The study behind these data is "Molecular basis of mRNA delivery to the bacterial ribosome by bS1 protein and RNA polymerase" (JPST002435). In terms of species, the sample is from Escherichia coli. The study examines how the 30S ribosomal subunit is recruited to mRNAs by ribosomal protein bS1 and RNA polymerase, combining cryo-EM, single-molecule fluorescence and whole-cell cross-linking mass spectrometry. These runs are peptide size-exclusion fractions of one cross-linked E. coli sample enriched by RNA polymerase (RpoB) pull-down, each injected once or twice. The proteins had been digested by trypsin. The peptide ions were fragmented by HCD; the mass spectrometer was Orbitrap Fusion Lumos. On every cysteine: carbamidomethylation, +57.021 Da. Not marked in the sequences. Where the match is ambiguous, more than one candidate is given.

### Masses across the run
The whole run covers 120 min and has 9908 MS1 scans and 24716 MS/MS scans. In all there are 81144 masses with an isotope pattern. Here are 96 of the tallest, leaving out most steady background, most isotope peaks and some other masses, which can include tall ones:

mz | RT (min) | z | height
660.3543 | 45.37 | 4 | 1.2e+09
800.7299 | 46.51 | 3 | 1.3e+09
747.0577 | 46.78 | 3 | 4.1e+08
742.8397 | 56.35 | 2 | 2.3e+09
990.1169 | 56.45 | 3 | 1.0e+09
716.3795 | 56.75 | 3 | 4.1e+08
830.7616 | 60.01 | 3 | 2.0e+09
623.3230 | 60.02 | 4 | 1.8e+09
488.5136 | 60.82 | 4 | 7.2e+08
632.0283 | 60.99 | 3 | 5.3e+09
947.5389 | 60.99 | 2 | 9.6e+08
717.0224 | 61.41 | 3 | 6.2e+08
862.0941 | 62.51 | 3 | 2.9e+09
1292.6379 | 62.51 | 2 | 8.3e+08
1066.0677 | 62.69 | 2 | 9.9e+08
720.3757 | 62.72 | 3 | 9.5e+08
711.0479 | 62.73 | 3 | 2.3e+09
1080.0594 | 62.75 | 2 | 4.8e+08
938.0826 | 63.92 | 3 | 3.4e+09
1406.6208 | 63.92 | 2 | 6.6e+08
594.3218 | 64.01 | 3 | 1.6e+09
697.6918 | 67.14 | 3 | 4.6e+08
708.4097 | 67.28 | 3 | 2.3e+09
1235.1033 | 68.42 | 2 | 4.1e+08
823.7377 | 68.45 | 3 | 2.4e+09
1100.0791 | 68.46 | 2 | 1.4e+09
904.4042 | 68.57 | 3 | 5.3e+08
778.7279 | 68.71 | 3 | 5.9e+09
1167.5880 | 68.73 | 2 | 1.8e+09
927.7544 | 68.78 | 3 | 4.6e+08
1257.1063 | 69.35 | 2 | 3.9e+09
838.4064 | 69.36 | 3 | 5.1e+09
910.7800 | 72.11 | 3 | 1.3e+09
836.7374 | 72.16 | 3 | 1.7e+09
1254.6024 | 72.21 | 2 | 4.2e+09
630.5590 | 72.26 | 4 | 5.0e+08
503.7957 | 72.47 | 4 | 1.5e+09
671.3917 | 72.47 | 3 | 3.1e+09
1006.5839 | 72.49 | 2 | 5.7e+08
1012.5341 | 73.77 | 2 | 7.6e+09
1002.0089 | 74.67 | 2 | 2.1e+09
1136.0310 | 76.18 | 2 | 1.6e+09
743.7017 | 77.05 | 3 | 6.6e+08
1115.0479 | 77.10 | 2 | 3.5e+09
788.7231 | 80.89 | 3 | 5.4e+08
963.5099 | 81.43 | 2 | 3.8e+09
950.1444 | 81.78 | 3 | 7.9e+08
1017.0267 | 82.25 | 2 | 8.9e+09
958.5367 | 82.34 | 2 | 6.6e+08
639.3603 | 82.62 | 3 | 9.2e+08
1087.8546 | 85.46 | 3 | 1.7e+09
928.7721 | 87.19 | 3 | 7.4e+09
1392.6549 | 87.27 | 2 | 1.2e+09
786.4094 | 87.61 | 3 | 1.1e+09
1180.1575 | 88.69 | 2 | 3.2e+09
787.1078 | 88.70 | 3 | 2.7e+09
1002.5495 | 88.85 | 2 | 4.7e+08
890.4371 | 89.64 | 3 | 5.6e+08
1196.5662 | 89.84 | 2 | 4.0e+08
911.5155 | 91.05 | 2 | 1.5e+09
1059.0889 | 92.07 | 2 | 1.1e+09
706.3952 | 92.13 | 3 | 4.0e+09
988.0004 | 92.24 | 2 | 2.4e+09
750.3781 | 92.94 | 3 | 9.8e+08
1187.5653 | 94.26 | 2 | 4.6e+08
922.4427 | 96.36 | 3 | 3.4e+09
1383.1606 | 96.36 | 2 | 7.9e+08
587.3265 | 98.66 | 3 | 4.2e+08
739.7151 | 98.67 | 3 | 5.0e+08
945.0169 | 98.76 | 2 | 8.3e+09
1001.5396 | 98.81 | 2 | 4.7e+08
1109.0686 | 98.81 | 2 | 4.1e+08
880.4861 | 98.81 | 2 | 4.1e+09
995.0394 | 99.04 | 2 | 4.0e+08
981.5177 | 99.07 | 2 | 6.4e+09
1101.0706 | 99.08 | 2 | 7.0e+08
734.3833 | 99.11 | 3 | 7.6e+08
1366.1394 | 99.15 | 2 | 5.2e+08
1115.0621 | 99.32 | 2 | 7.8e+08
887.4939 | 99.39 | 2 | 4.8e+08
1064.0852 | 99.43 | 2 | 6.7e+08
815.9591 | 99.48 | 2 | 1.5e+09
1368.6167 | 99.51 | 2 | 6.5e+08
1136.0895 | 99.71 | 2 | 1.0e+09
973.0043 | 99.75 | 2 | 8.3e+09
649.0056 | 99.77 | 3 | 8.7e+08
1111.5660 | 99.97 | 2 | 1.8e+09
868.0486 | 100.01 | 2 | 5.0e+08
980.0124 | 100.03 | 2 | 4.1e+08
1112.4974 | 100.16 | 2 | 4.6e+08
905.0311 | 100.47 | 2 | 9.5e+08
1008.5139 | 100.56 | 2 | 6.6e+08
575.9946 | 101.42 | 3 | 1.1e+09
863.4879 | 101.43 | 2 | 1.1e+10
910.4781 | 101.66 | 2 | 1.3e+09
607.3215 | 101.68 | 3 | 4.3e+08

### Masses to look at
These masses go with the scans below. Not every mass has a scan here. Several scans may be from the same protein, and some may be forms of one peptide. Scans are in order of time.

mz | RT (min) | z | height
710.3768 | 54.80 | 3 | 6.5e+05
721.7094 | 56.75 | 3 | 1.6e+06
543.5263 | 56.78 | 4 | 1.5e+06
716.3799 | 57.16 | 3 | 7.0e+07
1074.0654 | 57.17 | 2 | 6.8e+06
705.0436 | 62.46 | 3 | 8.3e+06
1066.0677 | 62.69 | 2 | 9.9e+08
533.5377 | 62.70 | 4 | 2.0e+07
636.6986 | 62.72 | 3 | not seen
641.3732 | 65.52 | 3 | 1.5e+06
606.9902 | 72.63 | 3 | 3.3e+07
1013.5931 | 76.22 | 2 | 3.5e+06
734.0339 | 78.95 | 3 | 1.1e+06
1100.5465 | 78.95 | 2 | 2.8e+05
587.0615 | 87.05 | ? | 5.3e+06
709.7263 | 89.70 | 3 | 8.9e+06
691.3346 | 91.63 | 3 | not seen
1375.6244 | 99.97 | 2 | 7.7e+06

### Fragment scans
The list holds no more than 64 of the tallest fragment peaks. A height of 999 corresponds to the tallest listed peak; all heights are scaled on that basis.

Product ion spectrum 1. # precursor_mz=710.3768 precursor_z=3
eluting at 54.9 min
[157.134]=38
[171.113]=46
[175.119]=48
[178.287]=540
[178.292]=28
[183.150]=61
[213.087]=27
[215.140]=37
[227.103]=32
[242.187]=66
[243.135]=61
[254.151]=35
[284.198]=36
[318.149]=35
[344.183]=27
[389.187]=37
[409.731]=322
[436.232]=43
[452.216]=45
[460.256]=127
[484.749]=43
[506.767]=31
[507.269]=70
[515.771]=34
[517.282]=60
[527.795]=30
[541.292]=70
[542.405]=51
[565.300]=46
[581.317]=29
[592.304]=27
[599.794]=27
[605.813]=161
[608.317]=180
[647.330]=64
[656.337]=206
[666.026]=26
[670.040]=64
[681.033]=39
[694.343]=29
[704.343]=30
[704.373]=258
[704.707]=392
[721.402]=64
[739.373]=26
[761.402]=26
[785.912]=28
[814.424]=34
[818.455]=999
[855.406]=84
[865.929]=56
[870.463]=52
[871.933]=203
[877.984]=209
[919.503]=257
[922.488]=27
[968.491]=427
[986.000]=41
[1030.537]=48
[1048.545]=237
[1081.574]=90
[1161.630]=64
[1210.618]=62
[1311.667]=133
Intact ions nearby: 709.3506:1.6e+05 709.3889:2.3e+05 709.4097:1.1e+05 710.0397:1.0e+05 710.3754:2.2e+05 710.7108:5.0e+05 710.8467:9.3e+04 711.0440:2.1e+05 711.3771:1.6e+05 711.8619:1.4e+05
Possible peptides:
1. GLM[+15.9949]AKPD[-18.0106]GSIIETPITANFR: 0.45
2. GLM[+15.9949]AKPDGS[-18.0106]IIETPITANFR: 0.40
Source protein: DNA-directed RNA polymerase subunit beta' (rpoC, P0A8T8)
Ions assigned, taking the likeliest candidate: 171.113 is b2, 175.119 is y1, 215.140 is int. IT, 243.135 is int. IE, 254.151 is b3-CH4SO, 318.149 is b3, 344.183 is int. IET, 389.187 is b4, 409.731 is y7^2+, 436.232 is y3, 452.216 is int. PD[-18.0106]GSI, 460.256 is y8^2+, 484.749 is b10^2+, 507.269 is y4, 515.771 is y9-H2O^2+, 517.282 is b5, 541.292 is b11^2+, 565.300 is int. PD[-18.0106]GSII, 581.317 is y10^2+, 605.813 is b12^2+, 608.317 is y5, 647.330 is b13-H2O^2+, 656.337 is b13^2+, 704.373 is p-H2O^3+, 704.707 is p-NH3^3+, 721.402 is y6, 761.402 is b15^2+, 818.455 is y7, 855.406 is b9, 919.503 is y8, 968.491 is b10, 1030.537 is y9-H2O, 1048.545 is y9, 1081.574 is b11, 1161.630 is y10, 1210.618 is b12, 1311.667 is b13

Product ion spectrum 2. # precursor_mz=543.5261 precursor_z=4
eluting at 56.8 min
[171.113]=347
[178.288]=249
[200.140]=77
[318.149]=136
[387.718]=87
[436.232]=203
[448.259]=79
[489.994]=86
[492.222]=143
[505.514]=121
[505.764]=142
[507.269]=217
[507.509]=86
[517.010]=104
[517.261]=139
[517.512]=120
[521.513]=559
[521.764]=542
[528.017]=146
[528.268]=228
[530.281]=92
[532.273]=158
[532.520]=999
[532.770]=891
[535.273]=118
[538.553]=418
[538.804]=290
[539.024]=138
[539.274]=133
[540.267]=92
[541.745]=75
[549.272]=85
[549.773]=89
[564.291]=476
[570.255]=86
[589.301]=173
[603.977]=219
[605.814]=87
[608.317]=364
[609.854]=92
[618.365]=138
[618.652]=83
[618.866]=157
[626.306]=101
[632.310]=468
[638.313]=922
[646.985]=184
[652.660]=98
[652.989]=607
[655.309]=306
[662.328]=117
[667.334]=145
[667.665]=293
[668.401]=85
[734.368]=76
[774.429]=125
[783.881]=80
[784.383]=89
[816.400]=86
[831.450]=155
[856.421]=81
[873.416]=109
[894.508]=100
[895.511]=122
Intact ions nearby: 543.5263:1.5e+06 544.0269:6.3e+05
Possible peptides:
1. GLM[+15.9949]AKPDGSIIETPITANFR and an aluminium ion in place of three protons (+23.958 Da), position not fixed by the fragments: 0.40
Source protein: DNA-directed RNA polymerase subunit beta' (rpoC, P0A8T8), if the peptide is right
Ions assigned: 171.113 is b2, 318.149 is b3, 436.232 is y3, 507.269 is y4, 539.024 is p-H2O^4+, 539.274 is p-NH3^4+, 608.317 is y5, 618.652 is y17^3+, 667.665 is y18^3+, 873.416 is b9

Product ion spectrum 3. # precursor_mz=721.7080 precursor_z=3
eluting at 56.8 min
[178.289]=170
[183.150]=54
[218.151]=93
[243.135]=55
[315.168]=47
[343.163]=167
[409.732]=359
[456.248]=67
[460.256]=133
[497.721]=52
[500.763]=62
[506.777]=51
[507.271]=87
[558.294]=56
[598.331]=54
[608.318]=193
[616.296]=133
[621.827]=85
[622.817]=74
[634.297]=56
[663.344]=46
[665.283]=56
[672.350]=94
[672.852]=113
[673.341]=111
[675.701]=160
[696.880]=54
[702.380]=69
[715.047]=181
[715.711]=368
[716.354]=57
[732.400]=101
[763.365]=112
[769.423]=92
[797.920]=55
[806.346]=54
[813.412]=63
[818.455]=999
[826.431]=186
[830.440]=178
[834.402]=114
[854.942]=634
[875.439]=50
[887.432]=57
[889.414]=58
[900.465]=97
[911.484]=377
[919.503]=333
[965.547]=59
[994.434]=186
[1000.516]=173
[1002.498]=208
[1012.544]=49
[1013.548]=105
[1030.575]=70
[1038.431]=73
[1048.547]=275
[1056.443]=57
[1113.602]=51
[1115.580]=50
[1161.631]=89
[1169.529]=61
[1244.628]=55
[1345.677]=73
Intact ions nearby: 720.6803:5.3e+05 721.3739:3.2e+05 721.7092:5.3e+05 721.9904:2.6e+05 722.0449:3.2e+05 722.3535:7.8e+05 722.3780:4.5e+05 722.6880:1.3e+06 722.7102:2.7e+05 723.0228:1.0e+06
Possible peptides:
1. GLM[+15.9949]AKP[+15.9949]DGSIIETPITANFR: 0.35
Source protein: DNA-directed RNA polymerase subunit beta' (rpoC, P0A8T8), if the peptide is right
Ions assigned: 243.135 is int. IE, 409.732 is y7^2+, 460.256 is y8^2+, 507.271 is y4, 558.294 is b11^2+, 608.318 is y5, 622.817 is b12^2+, 673.341 is b13^2+, 715.711 is p-H2O^3+, 818.455 is y7, 889.414 is b9, 919.503 is y8, 1002.498 is b10, 1048.547 is y9, 1115.580 is b11, 1161.631 is y10, 1244.628 is b12, 1345.677 is b13

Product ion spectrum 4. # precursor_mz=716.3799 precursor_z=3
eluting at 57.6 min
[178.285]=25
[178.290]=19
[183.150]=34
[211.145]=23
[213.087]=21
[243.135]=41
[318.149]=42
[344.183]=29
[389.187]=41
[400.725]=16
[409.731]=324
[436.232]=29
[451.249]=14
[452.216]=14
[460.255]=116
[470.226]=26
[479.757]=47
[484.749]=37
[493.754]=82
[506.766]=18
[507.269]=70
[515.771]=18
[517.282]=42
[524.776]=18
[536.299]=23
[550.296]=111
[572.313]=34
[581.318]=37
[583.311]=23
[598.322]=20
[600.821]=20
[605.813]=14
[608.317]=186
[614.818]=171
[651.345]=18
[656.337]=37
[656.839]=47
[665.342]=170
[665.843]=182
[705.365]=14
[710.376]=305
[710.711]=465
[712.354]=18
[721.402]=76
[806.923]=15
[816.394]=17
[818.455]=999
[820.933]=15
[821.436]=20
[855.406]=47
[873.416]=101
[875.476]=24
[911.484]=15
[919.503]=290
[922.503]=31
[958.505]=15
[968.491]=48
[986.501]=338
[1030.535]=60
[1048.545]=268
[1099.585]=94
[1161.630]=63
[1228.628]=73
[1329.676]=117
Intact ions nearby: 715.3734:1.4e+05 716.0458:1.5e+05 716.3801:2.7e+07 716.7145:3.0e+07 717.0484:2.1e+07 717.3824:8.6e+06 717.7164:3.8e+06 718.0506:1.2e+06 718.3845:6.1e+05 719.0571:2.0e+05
Possible peptides:
1. GLM[+15.9949]AKPDGSIIETPITANFR: 0.99
Source protein: DNA-directed RNA polymerase subunit beta' (rpoC, P0A8T8)
Ions assigned: 183.150 is int. PI-CO, 211.145 is int. PI, 213.087 is int. PD, 243.135 is int. IE, 318.149 is b3, 344.183 is int. IET, 389.187 is b4, 400.725 is y7-H2O^2+, 409.731 is y7^2+, 436.232 is y3, 451.249 is y8-H2O^2+, 460.255 is y8^2+, 470.226 is int. PDGSI, 484.749 is b10-H2O^2+, 493.754 is b10^2+, 507.269 is y4, 515.771 is y9-H2O^2+, 517.282 is b5, 524.776 is y9^2+, 550.296 is b11^2+, 572.313 is y10-H2O^2+, 581.318 is y10^2+, 583.311 is int. PDGSII, 605.813 is b12-H2O^2+, 608.317 is y5, 614.818 is b12^2+, 656.337 is b13-H2O^2+, 656.839 is b13-H2O^2+ iso1, 665.342 is b13^2+, 665.843 is b13^2+ iso1, 710.376 is p-H2O^3+, 710.711 is p-NH3^3+, 721.402 is y6, 806.923 is y15-H2O^2+, 818.455 is y7, 820.933 is b16^2+, 821.436 is b16^2+ iso1, 855.406 is b9-H2O, 873.416 is b9, 919.503 is y8, 922.503 is b10-CH4SO, 958.505 is a10, 968.491 is b10-H2O, 986.501 is b10, 1030.535 is y9-H2O, 1048.545 is y9, 1099.585 is b11, 1161.630 is y10, 1228.628 is b12, 1329.676 is b13

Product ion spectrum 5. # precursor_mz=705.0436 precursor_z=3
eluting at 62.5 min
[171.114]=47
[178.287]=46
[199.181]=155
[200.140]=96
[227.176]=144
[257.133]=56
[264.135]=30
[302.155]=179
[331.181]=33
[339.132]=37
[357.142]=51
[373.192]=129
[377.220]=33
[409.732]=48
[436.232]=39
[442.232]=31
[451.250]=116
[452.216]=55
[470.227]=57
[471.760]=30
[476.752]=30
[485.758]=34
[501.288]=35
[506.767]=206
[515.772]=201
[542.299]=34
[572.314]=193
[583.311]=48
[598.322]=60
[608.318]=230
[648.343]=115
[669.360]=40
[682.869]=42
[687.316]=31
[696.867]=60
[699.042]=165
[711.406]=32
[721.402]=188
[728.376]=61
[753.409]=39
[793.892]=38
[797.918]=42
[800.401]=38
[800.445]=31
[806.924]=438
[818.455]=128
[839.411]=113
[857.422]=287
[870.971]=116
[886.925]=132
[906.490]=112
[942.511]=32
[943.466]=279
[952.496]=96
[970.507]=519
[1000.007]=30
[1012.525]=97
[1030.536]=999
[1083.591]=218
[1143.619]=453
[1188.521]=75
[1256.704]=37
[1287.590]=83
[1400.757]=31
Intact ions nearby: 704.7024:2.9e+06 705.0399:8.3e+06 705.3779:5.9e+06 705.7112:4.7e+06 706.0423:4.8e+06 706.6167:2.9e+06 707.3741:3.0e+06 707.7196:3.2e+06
Against scan 4, this peptide measures about 34.01 Da lighter. The peaks in common include that scan's y3, y5, y6, y7 and y7^2+. Moved by the same mass, divided by the ion's charge: scan 4's b13^2+ to 648.343.
Possible peptides:
1. GLMAKPDGSIIET[-18.0106]PITANFR: 0.80
2. GLMAKPDGSIIE[-18.0106]TPITANFR: 0.10
Source protein: DNA-directed RNA polymerase subunit beta' (rpoC, P0A8T8)
Ions assigned, taking the likeliest candidate: 171.114 is b2, 199.181 is int. II-CO, 200.140 is int. AK, 227.176 is int. II, 302.155 is b3, 331.181 is int. MAK, 357.142 is int. PDGS, 373.192 is b4, 409.732 is y7^2+, 436.232 is y3, 451.250 is y8^2+, 470.227 is int. PDGSI, 476.752 is b10-H2O^2+, 485.758 is b10^2+, 501.288 is b5, 506.767 is y9-H2O^2+, 515.772 is y9^2+, 542.299 is b11^2+, 572.314 is y10^2+, 583.311 is int. PDGSII, 608.318 is y5, 648.343 is b13^2+, 696.867 is b14^2+, 699.042 is p-H2O^3+, 721.402 is y6, 753.409 is b15^2+, 797.918 is y15-H2O^2+, 800.445 is y7-H2O, 806.924 is y15^2+, 818.455 is y7, 839.411 is b9-H2O, 857.422 is b9, 870.971 is y16^2+, 906.490 is y17^2+, 942.511 is a10, 952.496 is b10-H2O, 970.507 is b10, 1012.525 is y9-H2O, 1030.536 is y9, 1083.591 is b11, 1143.619 is y10, 1256.704 is y11, 1400.757 is y13

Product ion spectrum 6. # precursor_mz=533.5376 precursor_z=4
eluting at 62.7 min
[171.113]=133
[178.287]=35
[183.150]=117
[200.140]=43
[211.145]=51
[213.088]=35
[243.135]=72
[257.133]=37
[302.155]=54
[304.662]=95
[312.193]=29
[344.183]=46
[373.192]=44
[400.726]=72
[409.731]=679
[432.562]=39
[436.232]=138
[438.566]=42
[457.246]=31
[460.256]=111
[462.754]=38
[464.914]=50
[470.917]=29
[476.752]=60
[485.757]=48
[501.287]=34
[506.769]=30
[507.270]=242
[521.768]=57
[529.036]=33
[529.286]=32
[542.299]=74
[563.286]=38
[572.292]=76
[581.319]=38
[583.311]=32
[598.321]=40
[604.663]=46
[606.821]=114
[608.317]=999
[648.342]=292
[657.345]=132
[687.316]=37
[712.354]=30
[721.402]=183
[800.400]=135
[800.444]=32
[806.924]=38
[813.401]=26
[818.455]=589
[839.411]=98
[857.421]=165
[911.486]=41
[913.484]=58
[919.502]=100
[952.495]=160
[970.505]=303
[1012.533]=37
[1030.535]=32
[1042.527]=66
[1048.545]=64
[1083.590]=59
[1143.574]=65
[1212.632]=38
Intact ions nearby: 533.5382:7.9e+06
Relative to scan 4, the neutral mass is about 16.00 Da lighter. Recurring here: that scan's y5, y6, y7, y7^2+, y8, y8^2+, y9 and y10^2+. Shifted by that mass: that scan's b3 to 302.155, b4 to 373.192, b5 to 501.287, b9 to 857.421, b10 to 970.505.
Possible peptides:
1. GLMAKPDGSIIETPITANFR: 0.99
Source protein: DNA-directed RNA polymerase subunit beta' (rpoC, P0A8T8)
Ions assigned: 171.113 is b2, 183.150 is int. PI-CO, 200.140 is int. AK, 211.145 is int. PI, 213.088 is int. PD, 243.135 is int. IE, 302.155 is b3, 304.662 is y5^2+, 312.193 is int. TPI, 344.183 is int. IET, 373.192 is b4, 400.726 is y7-H2O^2+, 409.731 is y7^2+, 436.232 is y3, 460.256 is y8^2+, 476.752 is b10-H2O^2+, 485.757 is b10^2+, 501.287 is b5, 507.270 is y4, 529.036 is p-H2O^4+, 529.286 is p-NH3^4+, 542.299 is b11^2+, 581.319 is y10^2+, 583.311 is int. PDGSII, 606.821 is b12^2+, 608.317 is y5, 648.342 is b13-H2O^2+, 657.345 is b13^2+, 721.402 is y6, 800.444 is y7-H2O, 806.924 is y15-H2O^2+, 818.455 is y7, 839.411 is b9-H2O, 857.421 is b9, 919.502 is y8, 952.495 is b10-H2O, 970.505 is b10, 1030.535 is y9-H2O, 1048.545 is y9, 1083.590 is b11, 1212.632 is b12

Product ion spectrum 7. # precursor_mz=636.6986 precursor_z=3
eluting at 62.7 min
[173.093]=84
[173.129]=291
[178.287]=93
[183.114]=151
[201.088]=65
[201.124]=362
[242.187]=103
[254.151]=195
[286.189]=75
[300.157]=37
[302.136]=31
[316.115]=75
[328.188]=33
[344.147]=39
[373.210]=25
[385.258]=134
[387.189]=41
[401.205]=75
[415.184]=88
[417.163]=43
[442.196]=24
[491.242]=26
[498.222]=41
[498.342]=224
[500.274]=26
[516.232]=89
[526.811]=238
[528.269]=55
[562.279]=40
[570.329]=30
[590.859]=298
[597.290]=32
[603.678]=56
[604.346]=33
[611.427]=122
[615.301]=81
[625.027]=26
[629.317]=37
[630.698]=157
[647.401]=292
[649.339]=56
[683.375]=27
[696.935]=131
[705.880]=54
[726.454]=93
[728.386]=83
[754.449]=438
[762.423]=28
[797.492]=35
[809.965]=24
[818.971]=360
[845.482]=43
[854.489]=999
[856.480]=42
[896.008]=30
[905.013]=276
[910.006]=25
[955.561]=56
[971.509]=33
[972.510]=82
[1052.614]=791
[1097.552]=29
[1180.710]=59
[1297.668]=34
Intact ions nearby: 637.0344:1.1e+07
Possible peptides:
1. VTAEDVLKPGTADILVPR[+14.0157]: 0.90
Source protein: DNA-directed RNA polymerase subunit beta' (rpoC, P0A8T8)
Ions assigned: 173.093 is int. TA, 173.129 is a2, 183.114 is b2-H2O, 201.088 is int. AE, 201.124 is b2, 242.187 is int. LK, 254.151 is b3-H2O, 286.189 is y2, 300.157 is int. ADI, 302.136 is int. TAE, 316.115 is int. AED, 328.188 is int. DVL, 344.147 is int. EDV, 373.210 is a4, 385.258 is y3, 401.205 is b4, 415.184 is int. AEDV, 417.163 is int. TAED, 442.196 is int. PGTAD, 498.222 is b5-H2O, 498.342 is y4, 516.232 is b5, 526.811 is y10^2+, 590.859 is y11^2+, 597.290 is b6-H2O, 603.678 is y17^3+, 611.427 is y5, 615.301 is b6, 630.698 is p-H2O^3+, 647.401 is y12^2+, 649.339 is b13^2+, 696.935 is y13^2+, 705.880 is b14^2+, 726.454 is y6, 728.386 is b7, 754.449 is y14^2+, 762.423 is b15^2+, 797.492 is y7, 809.965 is y15-H2O^2+, 818.971 is y15^2+, 845.482 is y16-H2O^2+, 854.489 is y16^2+, 856.480 is b8, 896.008 is y17-H2O^2+, 905.013 is y17^2+, 955.561 is y9, 1052.614 is y10, 1180.710 is y11, 1297.668 is b13

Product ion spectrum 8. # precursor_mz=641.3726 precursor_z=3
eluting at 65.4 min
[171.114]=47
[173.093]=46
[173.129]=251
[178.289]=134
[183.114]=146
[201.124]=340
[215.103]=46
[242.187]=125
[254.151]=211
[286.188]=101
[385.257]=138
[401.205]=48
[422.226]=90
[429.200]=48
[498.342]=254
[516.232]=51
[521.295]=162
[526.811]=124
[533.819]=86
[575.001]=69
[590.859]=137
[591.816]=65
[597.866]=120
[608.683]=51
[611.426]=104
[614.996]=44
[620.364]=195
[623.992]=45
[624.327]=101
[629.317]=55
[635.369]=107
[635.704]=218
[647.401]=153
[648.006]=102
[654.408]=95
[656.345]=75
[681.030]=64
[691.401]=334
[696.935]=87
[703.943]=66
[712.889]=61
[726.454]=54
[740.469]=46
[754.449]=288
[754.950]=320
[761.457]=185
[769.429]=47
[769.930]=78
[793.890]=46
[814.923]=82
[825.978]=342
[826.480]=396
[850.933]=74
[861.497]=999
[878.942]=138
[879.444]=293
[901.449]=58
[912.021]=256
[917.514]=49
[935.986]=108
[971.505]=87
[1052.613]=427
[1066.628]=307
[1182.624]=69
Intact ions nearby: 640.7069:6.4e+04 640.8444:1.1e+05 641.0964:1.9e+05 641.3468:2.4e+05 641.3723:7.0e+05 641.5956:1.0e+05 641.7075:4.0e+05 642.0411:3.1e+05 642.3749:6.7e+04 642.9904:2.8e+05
Possible peptides: not identified

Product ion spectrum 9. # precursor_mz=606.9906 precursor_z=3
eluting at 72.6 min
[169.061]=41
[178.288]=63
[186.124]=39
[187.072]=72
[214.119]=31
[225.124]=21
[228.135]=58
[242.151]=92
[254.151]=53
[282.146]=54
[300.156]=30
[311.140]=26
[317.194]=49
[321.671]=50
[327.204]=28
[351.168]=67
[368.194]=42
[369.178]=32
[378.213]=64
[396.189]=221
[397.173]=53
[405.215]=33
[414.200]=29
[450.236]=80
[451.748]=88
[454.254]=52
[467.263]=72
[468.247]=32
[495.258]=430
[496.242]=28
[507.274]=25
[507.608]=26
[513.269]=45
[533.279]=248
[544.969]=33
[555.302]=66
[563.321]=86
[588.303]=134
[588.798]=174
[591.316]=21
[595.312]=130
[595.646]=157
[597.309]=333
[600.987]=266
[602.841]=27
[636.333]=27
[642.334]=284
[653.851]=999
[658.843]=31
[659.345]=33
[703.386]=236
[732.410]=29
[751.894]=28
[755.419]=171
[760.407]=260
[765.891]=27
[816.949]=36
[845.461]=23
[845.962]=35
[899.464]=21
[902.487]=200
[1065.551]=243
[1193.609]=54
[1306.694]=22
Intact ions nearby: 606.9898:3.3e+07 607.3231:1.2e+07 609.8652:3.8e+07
Possible peptides:
1. EGLNVLQYFISTHGAR[+14.0157]: 0.85
Source protein: DNA-directed RNA polymerase subunit beta' (rpoC, P0A8T8)
Ions assigned: 169.061 is b2-H2O, 186.124 is int. NV-CO, 187.072 is b2, 214.119 is int. NV, 228.135 is int. LN, 242.151 is int. LQ, 282.146 is b3-H2O, 300.156 is b3, 311.140 is int. YF, 317.194 is y3, 321.671 is y6^2+, 327.204 is int. LNV, 378.213 is y7^2+, 396.189 is b4-H2O, 397.173 is b4-NH3, 405.215 is int. LQY, 414.200 is b4, 451.748 is y8^2+, 454.254 is y4, 495.258 is b5-H2O, 496.242 is b5-NH3, 507.274 is y13^3+, 507.608 is y13^3+ iso1, 513.269 is b5, 533.279 is y9^2+, 544.969 is y14^3+, 555.302 is y5, 588.303 is y10-H2O^2+, 588.798 is y10-NH3^2+, 597.309 is y10^2+, 600.987 is p-H2O^3+, 642.334 is y6, 653.851 is y11^2+, 703.386 is y12^2+, 751.894 is b13^2+, 755.419 is y7, 760.407 is y13^2+, 816.949 is y14^2+, 845.461 is y15^2+, 845.962 is y15^2+ iso1, 899.464 is b8-H2O, 902.487 is y8, 1065.551 is y9, 1193.609 is y10, 1306.694 is y11

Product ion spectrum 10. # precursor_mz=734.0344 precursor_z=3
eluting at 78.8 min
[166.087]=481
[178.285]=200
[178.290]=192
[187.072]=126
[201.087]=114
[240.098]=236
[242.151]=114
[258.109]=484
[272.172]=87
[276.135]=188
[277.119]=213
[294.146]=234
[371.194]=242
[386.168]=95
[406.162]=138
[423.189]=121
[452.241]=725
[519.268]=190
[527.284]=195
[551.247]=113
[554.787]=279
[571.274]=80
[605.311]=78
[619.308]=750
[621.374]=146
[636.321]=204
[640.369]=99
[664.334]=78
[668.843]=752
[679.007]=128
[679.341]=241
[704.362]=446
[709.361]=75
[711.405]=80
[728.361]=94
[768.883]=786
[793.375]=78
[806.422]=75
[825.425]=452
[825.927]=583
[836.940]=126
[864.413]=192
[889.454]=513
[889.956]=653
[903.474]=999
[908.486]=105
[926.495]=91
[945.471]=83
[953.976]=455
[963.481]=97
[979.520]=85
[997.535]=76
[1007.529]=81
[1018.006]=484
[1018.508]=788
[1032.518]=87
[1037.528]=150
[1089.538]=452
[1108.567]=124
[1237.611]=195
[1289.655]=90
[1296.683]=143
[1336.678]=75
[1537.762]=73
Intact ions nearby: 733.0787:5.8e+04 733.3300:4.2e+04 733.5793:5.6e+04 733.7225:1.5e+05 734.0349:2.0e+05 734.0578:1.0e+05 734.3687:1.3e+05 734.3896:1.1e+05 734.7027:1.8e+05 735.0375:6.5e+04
Possible peptides:
1. KHEIISEAEAEVAEIQEQF: 0.99
Source protein: DNA-directed RNA polymerase subunit beta' (rpoC, P0A8T8)
Ions assigned: 166.087 is y1, 201.087 is int. EA, 240.098 is int. QE-H2O, 242.151 is int. IQ, 258.109 is int. QE, 276.135 is y2-H2O, 277.119 is y2-NH3, 294.146 is y2, 371.194 is int. EIQ, 386.168 is int. QEQ, 406.162 is y3-NH3, 423.189 is y3, 519.268 is b9^2+, 551.247 is y4, 554.787 is b10^2+, 619.308 is b11^2+, 621.374 is b5, 664.334 is y5, 668.843 is b12^2+, 704.362 is b13^2+, 728.361 is p-NH3^3+, 768.883 is b14^2+, 793.375 is y6, 825.425 is b15^2+, 825.927 is b15^2+ iso1, 864.413 is y7, 889.454 is b16^2+, 889.956 is b16^2+ iso1, 908.486 is b8, 945.471 is y8-H2O, 953.976 is b17^2+, 963.481 is y8, 1018.006 is b18^2+, 1018.508 is b18^2+ iso1, 1037.528 is b9, 1108.567 is b10, 1237.611 is b11, 1336.678 is b12

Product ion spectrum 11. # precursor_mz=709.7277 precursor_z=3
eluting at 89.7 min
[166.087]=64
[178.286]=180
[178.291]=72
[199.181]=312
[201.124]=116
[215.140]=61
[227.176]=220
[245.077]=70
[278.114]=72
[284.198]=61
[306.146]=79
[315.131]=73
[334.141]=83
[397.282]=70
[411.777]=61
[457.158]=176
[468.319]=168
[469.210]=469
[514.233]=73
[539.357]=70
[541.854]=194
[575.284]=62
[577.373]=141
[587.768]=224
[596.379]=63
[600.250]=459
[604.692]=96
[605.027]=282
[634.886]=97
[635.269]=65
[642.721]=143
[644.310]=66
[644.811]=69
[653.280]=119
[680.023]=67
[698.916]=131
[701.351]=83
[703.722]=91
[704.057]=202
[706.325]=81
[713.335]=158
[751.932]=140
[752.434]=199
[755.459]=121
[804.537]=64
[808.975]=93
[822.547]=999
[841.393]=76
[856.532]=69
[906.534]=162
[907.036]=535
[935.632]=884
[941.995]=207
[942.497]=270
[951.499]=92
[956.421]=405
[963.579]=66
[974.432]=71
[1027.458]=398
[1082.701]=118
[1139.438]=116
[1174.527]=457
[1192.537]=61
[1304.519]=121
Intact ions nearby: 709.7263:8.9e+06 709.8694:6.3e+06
Possible peptides:
1. ILGLKPTVIFADQIMYTGF: 0.99
Source protein: DNA-directed RNA polymerase subunit beta' (rpoC, P0A8T8)
Ions assigned: 166.087 is y1, 199.181 is a2, 201.124 is int. TV, 227.176 is b2, 284.198 is b3, 306.146 is y3-H2O, 315.131 is int. ADQ, 334.141 is int. FAD, 397.282 is b4, 411.777 is b8^2+, 468.319 is b9^2+, 469.210 is y4-H2O, 541.854 is b10^2+, 577.373 is b11^2+, 600.250 is y5-H2O, 634.886 is b12^2+, 698.916 is b13^2+, 703.722 is p-H2O^3+, 704.057 is p-NH3^3+, 713.335 is y6-H2O, 755.459 is b14^2+, 804.537 is b8-H2O, 822.547 is b8, 841.393 is y7-H2O, 935.632 is b9, 941.995 is y17-H2O^2+, 942.497 is y17-H2O^2+ iso1, 956.421 is y8-H2O, 974.432 is y8, 1027.458 is y9-H2O, 1082.701 is b10, 1174.527 is y10-H2O, 1192.537 is y10

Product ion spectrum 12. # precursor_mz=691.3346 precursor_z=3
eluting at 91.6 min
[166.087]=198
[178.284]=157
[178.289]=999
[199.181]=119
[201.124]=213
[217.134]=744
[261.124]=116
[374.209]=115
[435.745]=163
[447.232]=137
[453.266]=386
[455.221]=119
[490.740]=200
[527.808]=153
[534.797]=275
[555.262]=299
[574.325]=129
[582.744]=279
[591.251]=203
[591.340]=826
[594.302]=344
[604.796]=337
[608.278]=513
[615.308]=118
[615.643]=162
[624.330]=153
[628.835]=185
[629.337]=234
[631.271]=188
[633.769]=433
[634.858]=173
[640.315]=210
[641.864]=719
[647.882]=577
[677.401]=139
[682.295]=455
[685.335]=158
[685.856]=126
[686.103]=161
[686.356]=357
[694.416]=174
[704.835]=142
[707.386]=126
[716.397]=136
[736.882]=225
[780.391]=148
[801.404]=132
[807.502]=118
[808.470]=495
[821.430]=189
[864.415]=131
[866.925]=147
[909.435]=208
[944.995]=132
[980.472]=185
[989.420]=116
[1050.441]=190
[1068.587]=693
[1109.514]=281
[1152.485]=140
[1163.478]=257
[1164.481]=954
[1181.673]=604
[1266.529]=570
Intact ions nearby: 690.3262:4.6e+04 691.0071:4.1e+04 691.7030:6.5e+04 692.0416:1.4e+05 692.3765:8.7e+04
Against scan 10, the neutral mass is about 128.10 Da lighter. Recurring here: scan 10's y1 and y7. Moved by the same mass, divided by the ion's charge: that scan's b8 to 780.391 (b7 here), b9 to 909.435 (b8 here), b9^2+ to 455.221 (b8^2+ here), b10 to 980.472 (b9 here), b10^2+ to 490.740 (b9^2+ here).
Possible peptides:
1. HEIISEAEAEVAEIQEQF: 0.90
Source protein: DNA-directed RNA polymerase subunit beta' (rpoC, P0A8T8)
Ions assigned: 166.087 is y1, 455.221 is b8^2+, 490.740 is b9^2+, 555.262 is b10^2+, 604.796 is b11^2+, 640.315 is b12^2+, 685.335 is p-H2O^3+, 704.835 is b13^2+, 780.391 is b7, 864.415 is y7, 909.435 is b8, 980.472 is b9, 1109.514 is b10

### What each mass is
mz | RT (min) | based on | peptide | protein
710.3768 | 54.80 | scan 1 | GLM[+15.9949]AKPD[-18.0106]GSIIETPITANFR (site uncertain) | rpoC
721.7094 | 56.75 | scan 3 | GLM[+15.9949]AKP[+15.9949]DGSIIETPITANFR (only a guess) | rpoC, if the peptide is right
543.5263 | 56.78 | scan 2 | GLM[+15.9949]AKPDGSIIETPITANFR plus an aluminium ion in place of three protons (+23.958 Da), site not determined (only a guess) | rpoC, if the peptide is right
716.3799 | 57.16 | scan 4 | GLM[+15.9949]AKPDGSIIETPITANFR | rpoC
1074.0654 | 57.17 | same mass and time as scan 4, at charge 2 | GLM[+15.9949]AKPDGSIIETPITANFR | rpoC
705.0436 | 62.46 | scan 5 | GLMAKPDGSIIET[-18.0106]PITANFR (site uncertain) | rpoC
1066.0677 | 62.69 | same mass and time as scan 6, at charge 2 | GLMAKPDGSIIETPITANFR | rpoC
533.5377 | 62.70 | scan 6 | GLMAKPDGSIIETPITANFR | rpoC
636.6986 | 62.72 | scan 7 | VTAEDVLKPGTADILVPR[+14.0157] | rpoC
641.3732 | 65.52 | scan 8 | unknown | -
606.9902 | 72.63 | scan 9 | EGLNVLQYFISTHGAR[+14.0157] | rpoC
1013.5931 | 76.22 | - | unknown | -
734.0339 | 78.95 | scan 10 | KHEIISEAEAEVAEIQEQF | rpoC
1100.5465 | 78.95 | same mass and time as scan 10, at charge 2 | KHEIISEAEAEVAEIQEQF | rpoC
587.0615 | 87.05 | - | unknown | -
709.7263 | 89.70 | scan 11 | ILGLKPTVIFADQIMYTGF | rpoC
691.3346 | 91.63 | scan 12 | HEIISEAEAEVAEIQEQF | rpoC
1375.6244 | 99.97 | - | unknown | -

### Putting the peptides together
- Scans 1, 4, 5, 6, 7, 9, 10, 11 and 12: 6 peptides of DNA-directed RNA polymerase subunit beta' (rpoC, P0A8T8). These scans cover residues 611-629, 650-668, 745-780 and 843-860 of its 1407 residues. Scans 2 and 3 may belong here too.